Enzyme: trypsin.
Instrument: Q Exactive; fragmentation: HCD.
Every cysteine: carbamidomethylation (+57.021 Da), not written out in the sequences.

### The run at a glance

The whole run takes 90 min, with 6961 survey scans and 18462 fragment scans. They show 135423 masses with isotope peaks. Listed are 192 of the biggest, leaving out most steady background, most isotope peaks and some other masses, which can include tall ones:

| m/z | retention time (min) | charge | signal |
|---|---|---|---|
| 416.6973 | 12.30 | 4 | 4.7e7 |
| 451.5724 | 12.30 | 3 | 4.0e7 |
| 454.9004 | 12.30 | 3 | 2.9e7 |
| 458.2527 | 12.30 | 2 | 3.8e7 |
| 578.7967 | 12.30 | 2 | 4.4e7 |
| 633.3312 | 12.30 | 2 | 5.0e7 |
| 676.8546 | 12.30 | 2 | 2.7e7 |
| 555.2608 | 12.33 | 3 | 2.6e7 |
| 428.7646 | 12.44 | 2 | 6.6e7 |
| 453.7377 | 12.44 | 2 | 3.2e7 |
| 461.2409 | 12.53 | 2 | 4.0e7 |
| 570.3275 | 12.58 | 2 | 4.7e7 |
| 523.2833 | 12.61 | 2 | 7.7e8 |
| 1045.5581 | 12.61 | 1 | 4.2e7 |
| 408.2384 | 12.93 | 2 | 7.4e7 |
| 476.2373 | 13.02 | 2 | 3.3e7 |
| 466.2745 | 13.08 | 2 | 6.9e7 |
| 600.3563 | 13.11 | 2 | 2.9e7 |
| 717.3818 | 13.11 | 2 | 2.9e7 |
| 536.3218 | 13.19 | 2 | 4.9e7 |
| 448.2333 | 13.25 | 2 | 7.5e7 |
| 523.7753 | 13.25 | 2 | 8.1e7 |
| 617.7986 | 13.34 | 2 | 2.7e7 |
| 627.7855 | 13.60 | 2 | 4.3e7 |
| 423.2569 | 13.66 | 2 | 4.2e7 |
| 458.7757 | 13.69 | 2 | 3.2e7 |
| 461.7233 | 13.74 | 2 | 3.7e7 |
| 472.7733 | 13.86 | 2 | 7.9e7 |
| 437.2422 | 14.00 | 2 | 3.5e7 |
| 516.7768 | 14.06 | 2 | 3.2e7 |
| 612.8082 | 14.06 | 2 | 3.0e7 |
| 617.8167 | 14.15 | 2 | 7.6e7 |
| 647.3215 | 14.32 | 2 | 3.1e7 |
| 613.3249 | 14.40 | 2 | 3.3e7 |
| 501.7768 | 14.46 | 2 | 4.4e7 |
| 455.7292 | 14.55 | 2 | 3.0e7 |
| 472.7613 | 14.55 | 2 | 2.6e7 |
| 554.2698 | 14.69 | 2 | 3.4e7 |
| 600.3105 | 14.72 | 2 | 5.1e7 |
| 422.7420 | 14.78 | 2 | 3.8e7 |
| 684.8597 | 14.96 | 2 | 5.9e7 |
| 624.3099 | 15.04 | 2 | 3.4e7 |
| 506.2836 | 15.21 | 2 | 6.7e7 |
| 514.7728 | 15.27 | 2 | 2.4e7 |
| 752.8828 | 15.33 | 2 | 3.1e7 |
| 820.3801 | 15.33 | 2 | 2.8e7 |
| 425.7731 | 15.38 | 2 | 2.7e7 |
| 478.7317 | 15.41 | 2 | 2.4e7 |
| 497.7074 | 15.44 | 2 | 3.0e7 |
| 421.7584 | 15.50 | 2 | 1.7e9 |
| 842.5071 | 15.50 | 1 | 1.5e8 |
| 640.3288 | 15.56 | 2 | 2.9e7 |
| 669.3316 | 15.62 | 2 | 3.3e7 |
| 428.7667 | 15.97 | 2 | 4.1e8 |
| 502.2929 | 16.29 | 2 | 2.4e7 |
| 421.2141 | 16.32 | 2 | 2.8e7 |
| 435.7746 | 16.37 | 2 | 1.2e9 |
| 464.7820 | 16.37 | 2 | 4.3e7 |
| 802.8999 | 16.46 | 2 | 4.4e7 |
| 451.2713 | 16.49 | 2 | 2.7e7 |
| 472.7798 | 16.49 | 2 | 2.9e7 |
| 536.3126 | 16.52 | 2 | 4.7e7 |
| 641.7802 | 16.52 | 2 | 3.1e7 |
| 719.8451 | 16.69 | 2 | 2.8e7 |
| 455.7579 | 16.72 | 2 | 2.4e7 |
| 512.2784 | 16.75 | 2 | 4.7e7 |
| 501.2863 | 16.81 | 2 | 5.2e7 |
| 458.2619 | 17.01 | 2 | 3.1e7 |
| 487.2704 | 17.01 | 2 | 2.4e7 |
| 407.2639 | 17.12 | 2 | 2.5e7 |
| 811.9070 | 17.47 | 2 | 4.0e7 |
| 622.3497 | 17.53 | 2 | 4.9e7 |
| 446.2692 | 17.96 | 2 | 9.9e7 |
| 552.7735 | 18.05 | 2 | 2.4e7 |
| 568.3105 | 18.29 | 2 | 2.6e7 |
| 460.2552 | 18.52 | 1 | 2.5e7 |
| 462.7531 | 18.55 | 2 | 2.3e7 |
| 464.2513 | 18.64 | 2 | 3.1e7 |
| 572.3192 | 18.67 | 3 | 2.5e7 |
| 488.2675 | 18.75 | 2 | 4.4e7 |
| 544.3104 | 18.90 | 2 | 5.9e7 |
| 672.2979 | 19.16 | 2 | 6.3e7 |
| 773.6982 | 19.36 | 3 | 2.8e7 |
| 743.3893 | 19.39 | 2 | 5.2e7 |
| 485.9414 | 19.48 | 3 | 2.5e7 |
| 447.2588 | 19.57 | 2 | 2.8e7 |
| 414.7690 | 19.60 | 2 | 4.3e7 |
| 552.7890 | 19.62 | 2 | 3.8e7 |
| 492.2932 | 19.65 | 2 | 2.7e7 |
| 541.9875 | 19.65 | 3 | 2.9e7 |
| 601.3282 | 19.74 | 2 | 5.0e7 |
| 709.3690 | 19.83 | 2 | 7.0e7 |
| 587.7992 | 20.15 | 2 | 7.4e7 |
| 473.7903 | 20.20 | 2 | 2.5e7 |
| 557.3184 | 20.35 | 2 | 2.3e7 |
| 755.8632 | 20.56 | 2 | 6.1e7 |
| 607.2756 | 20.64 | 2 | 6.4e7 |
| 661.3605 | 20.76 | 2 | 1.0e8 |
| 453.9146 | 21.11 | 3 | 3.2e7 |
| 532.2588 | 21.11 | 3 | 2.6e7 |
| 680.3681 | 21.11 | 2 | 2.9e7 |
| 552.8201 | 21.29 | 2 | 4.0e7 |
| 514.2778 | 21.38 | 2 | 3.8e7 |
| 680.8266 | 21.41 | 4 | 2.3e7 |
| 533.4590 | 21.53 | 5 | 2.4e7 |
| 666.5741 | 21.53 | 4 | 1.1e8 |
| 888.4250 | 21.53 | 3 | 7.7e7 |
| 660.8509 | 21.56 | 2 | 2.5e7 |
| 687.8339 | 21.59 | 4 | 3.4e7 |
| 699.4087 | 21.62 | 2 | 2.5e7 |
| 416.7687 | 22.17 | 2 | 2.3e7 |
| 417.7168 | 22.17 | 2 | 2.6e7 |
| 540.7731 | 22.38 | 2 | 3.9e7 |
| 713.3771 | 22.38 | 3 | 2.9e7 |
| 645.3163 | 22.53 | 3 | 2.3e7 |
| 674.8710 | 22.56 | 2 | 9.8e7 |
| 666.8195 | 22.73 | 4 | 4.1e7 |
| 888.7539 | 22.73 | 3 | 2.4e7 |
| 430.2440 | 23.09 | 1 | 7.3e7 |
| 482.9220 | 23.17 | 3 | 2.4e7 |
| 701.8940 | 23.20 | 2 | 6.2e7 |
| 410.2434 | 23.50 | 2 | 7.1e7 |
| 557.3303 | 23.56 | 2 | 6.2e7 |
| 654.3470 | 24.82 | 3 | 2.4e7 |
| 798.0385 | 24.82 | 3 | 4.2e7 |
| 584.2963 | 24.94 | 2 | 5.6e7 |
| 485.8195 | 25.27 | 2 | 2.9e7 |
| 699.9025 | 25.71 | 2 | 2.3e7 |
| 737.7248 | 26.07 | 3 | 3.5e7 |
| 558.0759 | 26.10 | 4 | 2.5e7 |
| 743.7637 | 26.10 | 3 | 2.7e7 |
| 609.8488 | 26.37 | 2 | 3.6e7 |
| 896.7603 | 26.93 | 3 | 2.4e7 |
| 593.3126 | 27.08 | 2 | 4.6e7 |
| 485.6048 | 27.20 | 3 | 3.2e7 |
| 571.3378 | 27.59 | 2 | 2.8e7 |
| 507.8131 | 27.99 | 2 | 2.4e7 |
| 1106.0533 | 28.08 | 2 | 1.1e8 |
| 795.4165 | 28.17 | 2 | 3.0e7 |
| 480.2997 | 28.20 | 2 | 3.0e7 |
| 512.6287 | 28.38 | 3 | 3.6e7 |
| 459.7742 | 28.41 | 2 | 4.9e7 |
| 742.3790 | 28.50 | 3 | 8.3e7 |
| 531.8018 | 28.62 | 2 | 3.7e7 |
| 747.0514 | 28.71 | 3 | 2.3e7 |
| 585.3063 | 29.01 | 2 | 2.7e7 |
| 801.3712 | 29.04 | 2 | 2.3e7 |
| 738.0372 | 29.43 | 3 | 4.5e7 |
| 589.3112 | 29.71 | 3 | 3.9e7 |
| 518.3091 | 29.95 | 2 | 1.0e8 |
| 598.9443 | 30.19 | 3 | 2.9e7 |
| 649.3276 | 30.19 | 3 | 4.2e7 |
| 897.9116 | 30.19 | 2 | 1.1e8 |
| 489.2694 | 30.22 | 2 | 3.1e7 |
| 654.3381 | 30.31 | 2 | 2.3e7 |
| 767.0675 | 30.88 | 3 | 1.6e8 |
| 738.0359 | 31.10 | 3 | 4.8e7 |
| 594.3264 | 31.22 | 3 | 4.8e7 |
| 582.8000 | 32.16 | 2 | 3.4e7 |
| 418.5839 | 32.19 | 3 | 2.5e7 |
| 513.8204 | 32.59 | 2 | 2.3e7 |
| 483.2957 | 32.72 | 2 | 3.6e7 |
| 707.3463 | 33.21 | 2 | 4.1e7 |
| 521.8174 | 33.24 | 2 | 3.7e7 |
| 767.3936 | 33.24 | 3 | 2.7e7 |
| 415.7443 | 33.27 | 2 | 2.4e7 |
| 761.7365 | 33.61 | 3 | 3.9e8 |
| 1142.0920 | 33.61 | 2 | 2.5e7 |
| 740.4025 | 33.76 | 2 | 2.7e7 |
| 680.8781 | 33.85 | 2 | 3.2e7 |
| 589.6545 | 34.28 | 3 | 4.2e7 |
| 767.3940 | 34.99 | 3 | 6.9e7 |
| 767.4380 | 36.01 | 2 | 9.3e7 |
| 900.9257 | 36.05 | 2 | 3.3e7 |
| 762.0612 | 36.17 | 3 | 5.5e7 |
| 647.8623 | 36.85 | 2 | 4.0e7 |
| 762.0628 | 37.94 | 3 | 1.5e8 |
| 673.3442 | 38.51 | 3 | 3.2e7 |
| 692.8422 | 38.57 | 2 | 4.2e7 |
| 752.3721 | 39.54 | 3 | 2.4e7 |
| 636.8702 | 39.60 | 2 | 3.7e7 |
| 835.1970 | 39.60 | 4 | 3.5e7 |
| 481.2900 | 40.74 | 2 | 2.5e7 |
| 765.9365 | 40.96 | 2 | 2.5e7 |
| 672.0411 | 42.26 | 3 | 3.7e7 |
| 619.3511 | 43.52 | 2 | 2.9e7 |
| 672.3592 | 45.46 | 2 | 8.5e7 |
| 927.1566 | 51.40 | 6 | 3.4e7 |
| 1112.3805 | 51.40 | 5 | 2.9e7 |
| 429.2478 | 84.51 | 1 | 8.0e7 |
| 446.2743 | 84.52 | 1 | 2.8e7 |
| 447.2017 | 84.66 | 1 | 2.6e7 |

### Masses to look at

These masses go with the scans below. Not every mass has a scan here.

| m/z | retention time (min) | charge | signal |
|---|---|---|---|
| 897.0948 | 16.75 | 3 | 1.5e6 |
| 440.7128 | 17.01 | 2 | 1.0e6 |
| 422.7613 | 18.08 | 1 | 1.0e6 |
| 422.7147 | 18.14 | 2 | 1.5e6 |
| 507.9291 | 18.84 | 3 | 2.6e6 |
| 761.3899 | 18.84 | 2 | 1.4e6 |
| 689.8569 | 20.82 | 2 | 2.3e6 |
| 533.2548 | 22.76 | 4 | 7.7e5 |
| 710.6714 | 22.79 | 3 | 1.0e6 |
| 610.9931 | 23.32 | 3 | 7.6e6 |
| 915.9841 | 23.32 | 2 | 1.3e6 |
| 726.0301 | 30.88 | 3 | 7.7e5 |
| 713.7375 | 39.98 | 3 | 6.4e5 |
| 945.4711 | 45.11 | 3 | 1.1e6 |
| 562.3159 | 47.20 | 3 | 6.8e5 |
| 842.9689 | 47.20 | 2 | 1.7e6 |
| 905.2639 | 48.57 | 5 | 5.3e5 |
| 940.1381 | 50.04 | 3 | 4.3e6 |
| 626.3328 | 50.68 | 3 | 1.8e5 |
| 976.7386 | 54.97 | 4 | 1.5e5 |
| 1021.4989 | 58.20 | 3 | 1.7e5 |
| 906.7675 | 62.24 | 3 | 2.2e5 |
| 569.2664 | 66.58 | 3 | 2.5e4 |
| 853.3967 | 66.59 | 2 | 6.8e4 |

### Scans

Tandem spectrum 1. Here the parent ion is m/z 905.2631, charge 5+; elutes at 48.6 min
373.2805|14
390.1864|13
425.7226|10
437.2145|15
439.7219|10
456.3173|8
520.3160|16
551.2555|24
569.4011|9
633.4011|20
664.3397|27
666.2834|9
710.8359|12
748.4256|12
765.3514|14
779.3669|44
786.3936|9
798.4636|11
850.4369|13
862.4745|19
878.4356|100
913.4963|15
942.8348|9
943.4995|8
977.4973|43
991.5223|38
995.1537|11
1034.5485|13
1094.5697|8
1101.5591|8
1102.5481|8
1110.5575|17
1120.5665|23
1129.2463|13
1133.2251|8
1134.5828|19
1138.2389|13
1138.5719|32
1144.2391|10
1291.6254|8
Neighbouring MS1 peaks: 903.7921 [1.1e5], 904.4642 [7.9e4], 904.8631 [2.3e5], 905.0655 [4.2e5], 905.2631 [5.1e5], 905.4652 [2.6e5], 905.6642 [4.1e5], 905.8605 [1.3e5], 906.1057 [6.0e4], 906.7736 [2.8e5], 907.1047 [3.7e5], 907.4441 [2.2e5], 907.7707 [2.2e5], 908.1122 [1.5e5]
Sequence: no peptide assigned

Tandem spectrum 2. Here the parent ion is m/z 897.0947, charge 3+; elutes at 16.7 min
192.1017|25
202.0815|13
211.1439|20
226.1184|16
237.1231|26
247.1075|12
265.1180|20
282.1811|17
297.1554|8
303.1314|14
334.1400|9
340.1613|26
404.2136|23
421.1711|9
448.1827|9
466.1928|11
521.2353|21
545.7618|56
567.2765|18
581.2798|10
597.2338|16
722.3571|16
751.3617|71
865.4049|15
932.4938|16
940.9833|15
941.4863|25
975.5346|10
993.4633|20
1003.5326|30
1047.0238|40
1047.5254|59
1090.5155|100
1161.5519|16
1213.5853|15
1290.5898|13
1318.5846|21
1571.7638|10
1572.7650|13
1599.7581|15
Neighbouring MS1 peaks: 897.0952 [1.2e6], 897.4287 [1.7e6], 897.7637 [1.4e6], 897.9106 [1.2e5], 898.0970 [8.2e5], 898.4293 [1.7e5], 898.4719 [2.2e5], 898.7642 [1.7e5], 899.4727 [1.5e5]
Sequence: YTSNMPDGRPAGAPLAPGANPSYGAEK
Estimated confidence: 0.90
Peak assignments:
y4 404.2136
y5 567.2765
y7 751.3617
y8 865.4049
y10 993.4633
y11 1090.5155
y11++ 545.7618
y12 1161.5519
y12++ 581.2798
y20++ 940.9833
y22++ 1047.0238
b2 265.1180
b4 466.1928
b5 597.2338
b13 1318.5846
b16 1599.7581
b2-H2O 247.1075
b3-H2O 334.1400
b4-H2O 448.1827
a2 237.1231
a13 1290.5898
a16 1571.7638
SN internal 202.0815
PL internal 211.1439
PAG internal 226.1184
APL internal 282.1811
PAGA internal 297.1554
TSN internal 303.1314
PGAN internal 340.1613
YGAE internal 421.1711
y20++ iso1 941.4863
y22++ iso1 1047.5254
a16 iso1 1572.7650

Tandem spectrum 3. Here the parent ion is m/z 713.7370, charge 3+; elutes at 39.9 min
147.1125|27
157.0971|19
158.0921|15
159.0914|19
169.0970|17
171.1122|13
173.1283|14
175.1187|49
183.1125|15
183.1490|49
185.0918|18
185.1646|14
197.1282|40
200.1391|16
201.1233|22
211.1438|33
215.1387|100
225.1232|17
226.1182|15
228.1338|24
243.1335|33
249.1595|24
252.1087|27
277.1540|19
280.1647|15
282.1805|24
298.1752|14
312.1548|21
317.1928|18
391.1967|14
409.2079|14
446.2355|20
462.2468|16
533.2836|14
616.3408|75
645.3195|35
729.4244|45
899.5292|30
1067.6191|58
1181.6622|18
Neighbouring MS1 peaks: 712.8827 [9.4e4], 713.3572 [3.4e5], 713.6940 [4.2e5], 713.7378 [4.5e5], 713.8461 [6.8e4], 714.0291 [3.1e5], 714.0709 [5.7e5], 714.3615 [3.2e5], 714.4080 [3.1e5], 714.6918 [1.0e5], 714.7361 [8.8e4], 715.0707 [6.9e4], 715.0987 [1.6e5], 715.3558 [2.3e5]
Sequence: ELSPLAPLHNPAGILGIEAAR
Estimated confidence: 0.99
Peak assignments:
y1 175.1187
y3 317.1928
y4 446.2355
y5++ 280.1647
y6 616.3408
y7 729.4244
y9 899.5292
y11 1067.6191
y12 1181.6622
b2 243.1335
y1-NH3 158.0921
b2-H2O 225.1232
b3-H2O 312.1548
b4-H2O 409.2079
a2 215.1387
SP-CO internal 157.0971
AP internal 169.0970
GI internal 171.1122
LS-CO internal 173.1283
LS-H2O internal 183.1125
PL-CO internal 183.1490
SP internal 185.0918
LS internal 201.1233
PL internal 211.1438
PAG internal 226.1182
HN internal 252.1087
PLA internal 282.1805
LSP internal 298.1752
PLHN internal 462.2468

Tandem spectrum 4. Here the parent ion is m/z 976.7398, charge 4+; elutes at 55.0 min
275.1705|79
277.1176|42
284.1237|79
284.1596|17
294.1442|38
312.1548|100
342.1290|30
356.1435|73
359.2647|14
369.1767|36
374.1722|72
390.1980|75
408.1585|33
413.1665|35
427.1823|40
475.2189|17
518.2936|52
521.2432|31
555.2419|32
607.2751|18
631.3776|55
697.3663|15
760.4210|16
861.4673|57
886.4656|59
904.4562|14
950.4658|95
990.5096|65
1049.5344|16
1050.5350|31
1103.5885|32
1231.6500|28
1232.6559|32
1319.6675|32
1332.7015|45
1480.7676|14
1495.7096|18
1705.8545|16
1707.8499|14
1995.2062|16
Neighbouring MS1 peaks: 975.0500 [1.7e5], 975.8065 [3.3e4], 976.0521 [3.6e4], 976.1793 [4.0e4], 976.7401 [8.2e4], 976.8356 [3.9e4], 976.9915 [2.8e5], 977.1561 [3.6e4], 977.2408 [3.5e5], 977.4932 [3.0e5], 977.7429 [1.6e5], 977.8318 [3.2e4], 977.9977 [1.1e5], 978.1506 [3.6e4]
Sequence: unassigned
Seems to contain ions of: LMEFLGNVVPFVSEM[Oxidation]PK [z=2] - b3 374.1722, b4 521.2432, y5 607.2751, b8 904.4562, y8 950.4658, y9 1049.5344, y12 1319.6675

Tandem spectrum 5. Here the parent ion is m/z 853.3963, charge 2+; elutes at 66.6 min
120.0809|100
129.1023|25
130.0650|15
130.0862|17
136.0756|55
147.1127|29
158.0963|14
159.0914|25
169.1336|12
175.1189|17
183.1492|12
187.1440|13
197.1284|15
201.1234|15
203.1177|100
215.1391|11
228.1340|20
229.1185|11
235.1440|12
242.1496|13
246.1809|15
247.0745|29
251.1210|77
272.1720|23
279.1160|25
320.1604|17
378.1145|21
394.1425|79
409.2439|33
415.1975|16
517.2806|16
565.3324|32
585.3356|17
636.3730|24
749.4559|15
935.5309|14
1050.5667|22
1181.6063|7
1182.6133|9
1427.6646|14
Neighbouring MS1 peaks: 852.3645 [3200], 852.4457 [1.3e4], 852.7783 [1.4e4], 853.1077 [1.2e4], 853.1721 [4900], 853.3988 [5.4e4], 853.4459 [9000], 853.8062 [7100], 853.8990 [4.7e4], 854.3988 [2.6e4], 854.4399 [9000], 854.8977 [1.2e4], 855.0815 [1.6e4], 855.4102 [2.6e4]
Sequence: FMDMMDWLAGVYVK
Estimated confidence: 0.99
Peak assignments:
y1 147.1127
y2 246.1809
y3 409.2439
y5 565.3324
y6 636.3730
y7 749.4559
y8 935.5309
y9 1050.5667
y10 1181.6063
y12 1427.6646
b2 279.1160
b3 394.1425
y1-H2O 129.1023
y1-NH3 130.0862
a2 251.1210
AGV internal 228.1340
LAG internal 242.1496
MD internal 247.0745
GVY internal 320.1604
MDM internal 378.1145
DWL internal 415.1975
immonium F 120.0809
immonium Y 136.0756
immonium W 159.0914
y10 iso1 1182.6133

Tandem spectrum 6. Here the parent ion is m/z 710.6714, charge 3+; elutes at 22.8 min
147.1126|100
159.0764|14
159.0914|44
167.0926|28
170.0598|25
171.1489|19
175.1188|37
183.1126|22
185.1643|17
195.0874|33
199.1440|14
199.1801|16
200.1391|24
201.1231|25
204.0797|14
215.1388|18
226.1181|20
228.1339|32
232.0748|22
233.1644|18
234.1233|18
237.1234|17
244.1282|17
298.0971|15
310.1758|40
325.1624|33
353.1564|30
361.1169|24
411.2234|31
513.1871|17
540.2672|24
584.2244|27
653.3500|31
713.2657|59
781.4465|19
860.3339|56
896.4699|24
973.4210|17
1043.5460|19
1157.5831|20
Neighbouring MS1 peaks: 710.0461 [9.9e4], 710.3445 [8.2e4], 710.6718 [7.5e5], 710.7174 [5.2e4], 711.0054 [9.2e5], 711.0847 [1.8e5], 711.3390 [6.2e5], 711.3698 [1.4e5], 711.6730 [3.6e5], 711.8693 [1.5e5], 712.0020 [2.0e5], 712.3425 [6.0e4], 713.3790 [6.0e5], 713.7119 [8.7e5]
Sequence: ASGHCAEFLNFDKIETYK
Estimated confidence: 0.99
Peak assignments:
y1 147.1126
y2 310.1758
y3 411.2234
y4 540.2672
y5 653.3500
y6 781.4465
y7 896.4699
y8 1043.5460
y9 1157.5831
b2 159.0764
b4 353.1564
b5 513.1871
b6 584.2244
b7 713.2657
b8 860.3339
b9 973.4210
a4 325.1624
GH-CO internal 167.0926
GH internal 195.0874
LN-CO internal 200.1391
CA-CO internal 204.0797
LN internal 228.1339
CA internal 232.0748
DK internal 244.1282
HC internal 298.0971
CAE internal 361.1169

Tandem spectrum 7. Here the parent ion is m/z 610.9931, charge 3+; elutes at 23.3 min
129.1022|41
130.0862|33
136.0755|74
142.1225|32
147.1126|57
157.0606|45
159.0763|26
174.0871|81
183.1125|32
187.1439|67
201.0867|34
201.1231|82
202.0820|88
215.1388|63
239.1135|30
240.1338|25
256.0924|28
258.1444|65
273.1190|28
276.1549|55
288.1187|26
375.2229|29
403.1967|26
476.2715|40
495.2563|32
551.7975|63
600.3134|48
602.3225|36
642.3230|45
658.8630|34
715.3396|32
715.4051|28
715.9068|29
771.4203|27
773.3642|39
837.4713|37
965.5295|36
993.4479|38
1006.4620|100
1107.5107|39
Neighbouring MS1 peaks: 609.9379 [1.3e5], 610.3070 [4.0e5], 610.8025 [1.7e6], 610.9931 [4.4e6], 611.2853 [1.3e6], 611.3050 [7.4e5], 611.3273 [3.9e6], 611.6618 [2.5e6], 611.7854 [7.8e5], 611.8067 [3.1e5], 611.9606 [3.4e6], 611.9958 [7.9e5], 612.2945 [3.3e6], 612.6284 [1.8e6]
Sequence: NSAEILTHQTFLTVEK
Estimated confidence: 0.99
Peak assignments:
y1 147.1126
y2 276.1549
y3 375.2229
y4 476.2715
y7 837.4713
y8 965.5295
y9++ 551.7975
y10++ 602.3225
y11++ 658.8630
y12++ 715.4051
b2 202.0820
b3 273.1190
y1-H2O 129.1022
y1-NH3 130.0862
y2-H2O 258.1444
y13-NH3++ 771.4203
b3-NH3 256.0924
a2 174.0871
SA internal 159.0763
TV-H2O internal 183.1125
LT-CO internal 187.1439
AE internal 201.0867
TV internal 201.1231
LT internal 215.1388
TH internal 239.1135
SAE internal 288.1187
y12++ iso1 715.9068

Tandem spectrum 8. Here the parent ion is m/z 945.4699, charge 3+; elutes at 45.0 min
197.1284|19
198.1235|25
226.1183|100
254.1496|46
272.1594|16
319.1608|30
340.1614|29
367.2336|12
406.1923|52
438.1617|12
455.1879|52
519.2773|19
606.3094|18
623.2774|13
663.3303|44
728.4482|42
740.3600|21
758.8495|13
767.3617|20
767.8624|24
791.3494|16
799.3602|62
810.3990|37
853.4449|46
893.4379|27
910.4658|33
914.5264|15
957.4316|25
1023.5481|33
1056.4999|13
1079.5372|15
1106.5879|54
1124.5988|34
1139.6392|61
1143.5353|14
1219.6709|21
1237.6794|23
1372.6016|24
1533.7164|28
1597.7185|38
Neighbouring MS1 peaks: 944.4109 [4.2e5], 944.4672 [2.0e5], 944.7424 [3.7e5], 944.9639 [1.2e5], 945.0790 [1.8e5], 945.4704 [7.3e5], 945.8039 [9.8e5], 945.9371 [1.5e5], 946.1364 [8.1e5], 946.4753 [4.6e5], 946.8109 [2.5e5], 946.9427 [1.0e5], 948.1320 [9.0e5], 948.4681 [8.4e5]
Sequence: KFESTFLGLTIPQNDSVM[Oxidation]FGSLSGDK
Estimated confidence: 0.99
Peak assignments:
y3 319.1608
y4 406.1923
y5 519.2773
y6 606.3094
y7 663.3303
y8 810.3990
y9 957.4316
y10 1056.4999
y11 1143.5353
y13 1372.6016
y15 1597.7185
y15++ 799.3602
b6 740.3600
b7 853.4449
b8 910.4658
b9 1023.5481
b10 1124.5988
b11 1237.6794
y11-CH4SO 1079.5372
y15-CH4SO 1533.7164
y15-CH4SO++ 767.3617
b8-NH3 893.4379
b10-H2O 1106.5879
b11-H2O 1219.6709
PQ-CO internal 198.1235
PQ internal 226.1183
GLT-H2O internal 254.1496
GLT internal 272.1594
PQN internal 340.1614
PQND internal 455.1879
y15-CH4SO++ iso1 767.8624

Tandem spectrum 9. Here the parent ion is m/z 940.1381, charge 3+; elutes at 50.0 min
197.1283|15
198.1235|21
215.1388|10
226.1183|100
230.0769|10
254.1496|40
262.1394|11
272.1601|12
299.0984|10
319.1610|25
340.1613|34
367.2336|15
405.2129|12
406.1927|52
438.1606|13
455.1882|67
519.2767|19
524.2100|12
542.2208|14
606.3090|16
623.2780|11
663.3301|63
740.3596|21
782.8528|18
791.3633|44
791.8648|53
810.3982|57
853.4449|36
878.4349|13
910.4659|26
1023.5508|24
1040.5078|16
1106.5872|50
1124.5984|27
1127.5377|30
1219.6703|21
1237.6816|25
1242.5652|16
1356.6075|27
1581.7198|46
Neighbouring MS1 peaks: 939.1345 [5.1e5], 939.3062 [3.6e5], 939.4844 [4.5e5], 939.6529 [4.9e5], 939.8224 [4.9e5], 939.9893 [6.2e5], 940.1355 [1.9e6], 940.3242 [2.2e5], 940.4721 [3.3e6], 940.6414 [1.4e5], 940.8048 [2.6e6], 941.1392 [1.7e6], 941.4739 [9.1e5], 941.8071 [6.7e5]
Compared with scan 8, the neutral mass is about 16.00 Da lighter. Shared peaks include that scan's b10, b11, y3, y4, y5, y6, y7 and y8. Shifted by that mass, divided by the ion's charge: scan 8's y10 to 1040.5078, y11 to 1127.5377, y13 to 1356.6075, y15 to 1581.7198, y15++ to 791.3633.
Sequence: KFESTFLGLTIPQNDSVMFGSLSGDK
Estimated confidence: 0.99
Peak assignments:
y2 262.1394
y3 319.1610
y4 406.1927
y5 519.2767
y6 606.3090
y7 663.3301
y8 810.3982
y10 1040.5078
y11 1127.5377
y12 1242.5652
y13 1356.6075
y15 1581.7198
y15++ 791.3633
b3 405.2129
b6 740.3596
b7 853.4449
b8 910.4659
b9 1023.5508
b10 1124.5984
b11 1237.6816
y15-NH3++ 782.8528
b10-H2O 1106.5872
b11-H2O 1219.6703
LT-H2O internal 197.1283
PQ-CO internal 198.1235
LT internal 215.1388
PQ internal 226.1183
ND internal 230.0769
GLT-H2O internal 254.1496
GLT internal 272.1601
PQN internal 340.1613
PQND internal 455.1882
PQNDS internal 542.2208
y15++ iso1 791.8648

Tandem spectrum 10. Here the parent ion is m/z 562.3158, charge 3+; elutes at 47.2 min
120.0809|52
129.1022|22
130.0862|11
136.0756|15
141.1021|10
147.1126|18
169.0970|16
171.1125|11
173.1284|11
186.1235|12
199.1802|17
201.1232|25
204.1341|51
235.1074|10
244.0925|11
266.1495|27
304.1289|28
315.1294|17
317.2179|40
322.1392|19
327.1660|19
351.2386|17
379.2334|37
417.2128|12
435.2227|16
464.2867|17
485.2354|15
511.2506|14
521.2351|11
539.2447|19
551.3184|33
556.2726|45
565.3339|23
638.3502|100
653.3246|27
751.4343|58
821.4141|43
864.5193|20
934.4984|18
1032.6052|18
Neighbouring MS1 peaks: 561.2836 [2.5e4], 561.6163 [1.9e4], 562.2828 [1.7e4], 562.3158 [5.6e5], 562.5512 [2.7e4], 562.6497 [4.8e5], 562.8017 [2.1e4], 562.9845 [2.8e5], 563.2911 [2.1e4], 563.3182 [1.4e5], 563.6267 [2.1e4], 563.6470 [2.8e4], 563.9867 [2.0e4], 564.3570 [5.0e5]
Sequence: LGANEAPPAIISSFLGK
Estimated confidence: 0.99
Peak assignments:
y1 147.1126
y2 204.1341
y3 317.2179
y4 464.2867
y5 551.3184
y6 638.3502
y7 751.4343
y8 864.5193
y10 1032.6052
y11++ 565.3339
b2 171.1125
b5 485.2354
b6 556.2726
b7 653.3246
b9 821.4141
b10 934.4984
y1-H2O 129.1022
y1-NH3 130.0862
y2-H2O 186.1235
b6-NH3 539.2447
AP-CO internal 141.1021
AP internal 169.0970
IS-CO internal 173.1284
IS internal 201.1232
SF internal 235.1074
NE internal 244.0925
APP internal 266.1495
SSF-H2O internal 304.1289
ANE internal 315.1294
SSF internal 322.1392
PPAI internal 379.2334
ISSF internal 435.2227
immonium F 120.0809

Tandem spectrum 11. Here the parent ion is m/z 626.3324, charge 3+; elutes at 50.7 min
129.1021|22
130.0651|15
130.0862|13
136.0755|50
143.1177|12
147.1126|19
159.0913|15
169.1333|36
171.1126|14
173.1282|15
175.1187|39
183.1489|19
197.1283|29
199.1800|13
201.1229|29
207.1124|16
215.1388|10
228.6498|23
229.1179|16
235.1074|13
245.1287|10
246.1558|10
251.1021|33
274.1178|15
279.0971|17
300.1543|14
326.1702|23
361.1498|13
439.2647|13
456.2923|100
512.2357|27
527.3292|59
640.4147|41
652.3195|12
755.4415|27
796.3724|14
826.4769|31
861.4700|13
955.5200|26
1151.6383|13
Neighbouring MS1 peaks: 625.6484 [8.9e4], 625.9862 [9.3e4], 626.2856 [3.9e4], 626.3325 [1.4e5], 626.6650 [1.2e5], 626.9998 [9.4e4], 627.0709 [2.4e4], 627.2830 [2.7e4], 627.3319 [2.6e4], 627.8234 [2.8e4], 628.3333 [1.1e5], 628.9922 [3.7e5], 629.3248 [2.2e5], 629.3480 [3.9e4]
Sequence: GSFSLSFPVEADLAPIAR
Estimated confidence: 0.99
Peak assignments:
y1 175.1187
y2 246.1558
y4 456.2923
y4++ 228.6498
y5 527.3292
y6 640.4147
y7 755.4415
y8 826.4769
y9 955.5200
y11 1151.6383
y4-NH3 439.2647
b3-H2O 274.1178
b4-H2O 361.1498
PV-CO internal 169.1333
SL-CO internal 173.1282
PV internal 197.1283
SL internal 201.1229
SF-CO internal 207.1124
VE internal 229.1179
SF internal 235.1074
FP internal 245.1287
VEA internal 300.1543
PVE internal 326.1702
PVEAD internal 512.2357

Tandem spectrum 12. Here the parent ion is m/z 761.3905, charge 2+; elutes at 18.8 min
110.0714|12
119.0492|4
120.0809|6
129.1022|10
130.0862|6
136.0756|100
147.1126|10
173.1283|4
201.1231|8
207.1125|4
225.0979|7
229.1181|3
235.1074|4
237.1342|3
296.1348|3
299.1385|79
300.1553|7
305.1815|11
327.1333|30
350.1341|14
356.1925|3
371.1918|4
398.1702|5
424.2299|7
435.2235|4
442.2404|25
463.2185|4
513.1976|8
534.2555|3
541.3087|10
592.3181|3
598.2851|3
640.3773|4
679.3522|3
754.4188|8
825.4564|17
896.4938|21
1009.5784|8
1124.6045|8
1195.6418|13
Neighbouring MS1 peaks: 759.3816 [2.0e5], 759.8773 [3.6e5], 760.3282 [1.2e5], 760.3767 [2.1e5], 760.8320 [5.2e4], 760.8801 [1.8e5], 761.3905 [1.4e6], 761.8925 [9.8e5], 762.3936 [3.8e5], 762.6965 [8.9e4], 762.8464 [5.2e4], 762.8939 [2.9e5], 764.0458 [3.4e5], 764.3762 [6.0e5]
Sequence: YYADLAANVVHSAK
Estimated confidence: 0.99
Peak assignments:
y1 147.1126
y3 305.1815
y4 442.2404
y5 541.3087
y6 640.3773
y7 754.4188
y8 825.4564
y9 896.4938
y10 1009.5784
y11 1124.6045
y12 1195.6418
b2 327.1333
b3 398.1702
b4 513.1976
y1-H2O 129.1022
y1-NH3 130.0862
y2-NH3 201.1231
y4-H2O 424.2299
a2 299.1385
YA-CO internal 207.1125
HS internal 225.0979
DL internal 229.1181
YA internal 235.1074
VH internal 237.1342
HSA internal 296.1348
ADL internal 300.1553
YAD internal 350.1341
AANV internal 356.1925
ADLA internal 371.1918
YADL internal 463.2185
immonium H 110.0714
immonium Y 136.0756

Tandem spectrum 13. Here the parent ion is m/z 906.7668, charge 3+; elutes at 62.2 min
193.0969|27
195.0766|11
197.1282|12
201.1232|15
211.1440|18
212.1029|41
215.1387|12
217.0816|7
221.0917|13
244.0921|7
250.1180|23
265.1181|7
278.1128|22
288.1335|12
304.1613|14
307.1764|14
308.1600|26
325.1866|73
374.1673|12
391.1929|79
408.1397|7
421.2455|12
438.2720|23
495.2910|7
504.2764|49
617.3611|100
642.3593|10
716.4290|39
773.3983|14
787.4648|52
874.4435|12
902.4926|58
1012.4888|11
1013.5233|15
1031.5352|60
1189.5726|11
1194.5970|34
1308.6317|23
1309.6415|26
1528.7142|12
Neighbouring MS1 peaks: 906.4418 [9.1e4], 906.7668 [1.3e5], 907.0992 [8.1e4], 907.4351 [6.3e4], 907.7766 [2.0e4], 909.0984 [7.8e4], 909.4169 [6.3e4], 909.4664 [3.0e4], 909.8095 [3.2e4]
Sequence: NPLIGFMTWEGYNYEDAVLLSER isolated at M+1
Estimated confidence: 0.90
Alternative assignments: NPLIGFMTWEGYN[Deamidated]YEDAVLLSER, 0.10
Deamidation and a 13C precursor both add about 1 Da.
Peak assignments (first sequence):
y2 304.1613
y3 391.1929
y4 504.2764
y5 617.3611
y6 716.4290
y7 787.4648
y8 902.4926
y9 1031.5352
y10 1194.5970
y11 1308.6317
y13 1528.7142
b2 212.1029
b3 325.1866
b4 438.2720
b5 495.2910
b6 642.3593
b7 773.3983
b8 874.4435
b10 1189.5726
y3-NH3 374.1673
y9-H2O 1013.5233
b2-NH3 195.0766
b3-H2O 307.1764
b3-NH3 308.1600
b4-NH3 421.2455
GY-CO internal 193.0969
LS internal 201.1232
PL internal 211.1440
SE internal 217.0816
GY internal 221.0917
YN-CO internal 250.1180
YN internal 278.1128
TW internal 288.1335
YED internal 408.1397
y11 iso1 1309.6415

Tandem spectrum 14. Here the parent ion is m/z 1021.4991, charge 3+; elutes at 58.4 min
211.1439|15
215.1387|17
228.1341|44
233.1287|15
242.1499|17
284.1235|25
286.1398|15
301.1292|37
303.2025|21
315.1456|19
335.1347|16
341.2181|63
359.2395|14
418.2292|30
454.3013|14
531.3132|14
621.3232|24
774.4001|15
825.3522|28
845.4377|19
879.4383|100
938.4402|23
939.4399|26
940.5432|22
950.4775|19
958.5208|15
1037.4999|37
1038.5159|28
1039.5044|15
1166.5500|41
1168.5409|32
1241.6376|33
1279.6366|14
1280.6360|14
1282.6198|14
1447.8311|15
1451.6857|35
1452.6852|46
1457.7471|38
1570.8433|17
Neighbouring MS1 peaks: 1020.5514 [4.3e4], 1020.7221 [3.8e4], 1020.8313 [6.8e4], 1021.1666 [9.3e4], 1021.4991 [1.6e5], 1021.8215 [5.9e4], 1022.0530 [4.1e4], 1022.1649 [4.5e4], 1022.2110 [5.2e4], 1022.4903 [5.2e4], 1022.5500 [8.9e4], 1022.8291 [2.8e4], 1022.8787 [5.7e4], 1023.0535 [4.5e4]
Sequence: YHYDFVITEIGGTIGDIESAPYMEAIR isolated at M+2
Estimated confidence: 0.99
Peak assignments:
y3 359.2395
y7 879.4383
y8 950.4775
y9 1037.4999
y10 1166.5500
y11 1279.6366
y13 1451.6857
y23++ 1241.6376
b2 301.1292
b6 825.3522
b7 938.4402
b9 1168.5409
IT internal 215.1387
IGG internal 228.1341
IGD internal 286.1398
b7 iso1 939.4399
y11 iso1 1280.6360
y13 iso1 1452.6852

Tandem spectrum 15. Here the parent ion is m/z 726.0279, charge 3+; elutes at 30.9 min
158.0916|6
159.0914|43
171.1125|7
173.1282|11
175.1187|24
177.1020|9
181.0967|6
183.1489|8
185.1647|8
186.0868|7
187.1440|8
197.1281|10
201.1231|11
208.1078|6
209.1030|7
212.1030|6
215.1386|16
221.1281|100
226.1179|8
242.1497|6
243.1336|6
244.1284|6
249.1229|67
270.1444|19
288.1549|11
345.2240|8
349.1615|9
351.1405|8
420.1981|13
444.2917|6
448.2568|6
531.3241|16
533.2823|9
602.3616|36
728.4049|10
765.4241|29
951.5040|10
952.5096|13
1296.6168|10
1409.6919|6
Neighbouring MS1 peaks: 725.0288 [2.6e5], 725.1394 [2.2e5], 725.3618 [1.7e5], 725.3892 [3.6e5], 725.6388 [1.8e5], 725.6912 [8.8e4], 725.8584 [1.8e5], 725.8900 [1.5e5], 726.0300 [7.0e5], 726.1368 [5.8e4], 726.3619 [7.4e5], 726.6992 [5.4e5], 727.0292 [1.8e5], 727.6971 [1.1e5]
Sequence: TFVPNHAIGQCWYASVGLR
Estimated confidence: 0.90
Peak assignments:
y1 175.1187
y3 345.2240
y4 444.2917
y5 531.3241
y6 602.3616
y7 765.4241
y8 951.5040
y11 1296.6168
y12 1409.6919
b2 249.1229
b10++ 533.2823
y1-NH3 158.0916
a2 221.1281
IG internal 171.1125
GQ internal 186.0868
VP internal 197.1281
HA internal 209.1030
PN internal 212.1030
SVG-H2O internal 226.1179
AIG internal 242.1497
SVG internal 244.1284
PNH internal 349.1615
PNHA internal 420.1981
immonium W 159.0914

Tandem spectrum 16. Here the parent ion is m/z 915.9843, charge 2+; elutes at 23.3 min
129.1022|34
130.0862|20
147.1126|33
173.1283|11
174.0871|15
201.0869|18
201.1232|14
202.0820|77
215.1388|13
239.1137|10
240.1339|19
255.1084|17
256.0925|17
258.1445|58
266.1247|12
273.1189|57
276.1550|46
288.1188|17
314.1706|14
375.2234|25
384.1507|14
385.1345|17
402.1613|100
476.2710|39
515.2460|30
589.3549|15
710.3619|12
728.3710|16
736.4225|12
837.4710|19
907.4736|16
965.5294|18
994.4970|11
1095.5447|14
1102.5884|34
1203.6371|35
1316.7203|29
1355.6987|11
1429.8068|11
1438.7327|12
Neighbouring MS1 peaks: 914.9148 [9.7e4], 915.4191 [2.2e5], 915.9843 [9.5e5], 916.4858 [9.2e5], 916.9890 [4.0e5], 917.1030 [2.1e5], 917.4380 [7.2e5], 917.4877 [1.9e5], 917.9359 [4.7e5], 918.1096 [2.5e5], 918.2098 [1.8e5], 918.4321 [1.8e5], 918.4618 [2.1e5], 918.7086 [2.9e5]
The same neutral mass as scan 7, in a different charge state and at about the same time. The peaks in common include scan 7's b2, b3, y1, y2, y3, y4, y7 and y8.
Sequence: NSAEILTHQTFLTVEK
Estimated confidence: 0.99
Peak assignments:
y1 147.1126
y2 276.1550
y3 375.2234
y4 476.2710
y5 589.3549
y6 736.4225
y7 837.4710
y8 965.5294
y9 1102.5884
y10 1203.6371
y11 1316.7203
y12 1429.8068
b2 202.0820
b3 273.1189
b4 402.1613
b5 515.2460
b9 994.4970
b10 1095.5447
b12 1355.6987
y1-H2O 129.1022
y1-NH3 130.0862
y2-H2O 258.1445
b3-H2O 255.1084
b3-NH3 256.0925
b4-H2O 384.1507
b4-NH3 385.1345
b13-H2O 1438.7327
a2 174.0871
p-NH3++ 907.4736
TV-CO internal 173.1283
AE internal 201.0869
TV internal 201.1232
LT internal 215.1388
TH internal 239.1137
HQ internal 266.1247
SAE internal 288.1188
AEI internal 314.1706

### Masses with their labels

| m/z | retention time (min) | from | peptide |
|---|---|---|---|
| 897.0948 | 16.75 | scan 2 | YTSNMPDGRPAGAPLAPGANPSYGAEK |
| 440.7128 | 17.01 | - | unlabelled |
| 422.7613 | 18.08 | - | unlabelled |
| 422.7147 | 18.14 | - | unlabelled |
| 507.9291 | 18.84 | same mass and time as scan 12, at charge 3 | YYADLAANVVHSAK |
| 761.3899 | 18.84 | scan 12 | YYADLAANVVHSAK |
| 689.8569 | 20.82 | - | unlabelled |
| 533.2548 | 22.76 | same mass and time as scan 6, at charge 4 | ASGHCAEFLNFDKIETYK |
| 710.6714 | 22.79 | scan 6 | ASGHCAEFLNFDKIETYK |
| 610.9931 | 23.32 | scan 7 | NSAEILTHQTFLTVEK |
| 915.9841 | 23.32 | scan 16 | NSAEILTHQTFLTVEK |
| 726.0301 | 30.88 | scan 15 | TFVPNHAIGQCWYASVGLR |
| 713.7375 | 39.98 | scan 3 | ELSPLAPLHNPAGILGIEAAR |
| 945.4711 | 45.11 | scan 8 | KFESTFLGLTIPQNDSVM[Oxidation]FGSLSGDK |
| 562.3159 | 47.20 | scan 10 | LGANEAPPAIISSFLGK |
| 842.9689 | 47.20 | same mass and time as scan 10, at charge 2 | LGANEAPPAIISSFLGK |
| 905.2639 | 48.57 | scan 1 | unlabelled |
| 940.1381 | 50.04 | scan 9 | KFESTFLGLTIPQNDSVMFGSLSGDK |
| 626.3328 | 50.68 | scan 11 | GSFSLSFPVEADLAPIAR |
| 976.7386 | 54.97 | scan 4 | unlabelled |
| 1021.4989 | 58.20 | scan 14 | YHYDFVITEIGGTIGDIESAPYMEAIR isolated at M+2 |
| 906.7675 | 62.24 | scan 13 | NPLIGFMTWEGYNYEDAVLLSER isolated at M+1 |
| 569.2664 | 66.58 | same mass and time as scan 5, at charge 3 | FMDMMDWLAGVYVK |
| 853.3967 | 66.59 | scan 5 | FMDMMDWLAGVYVK |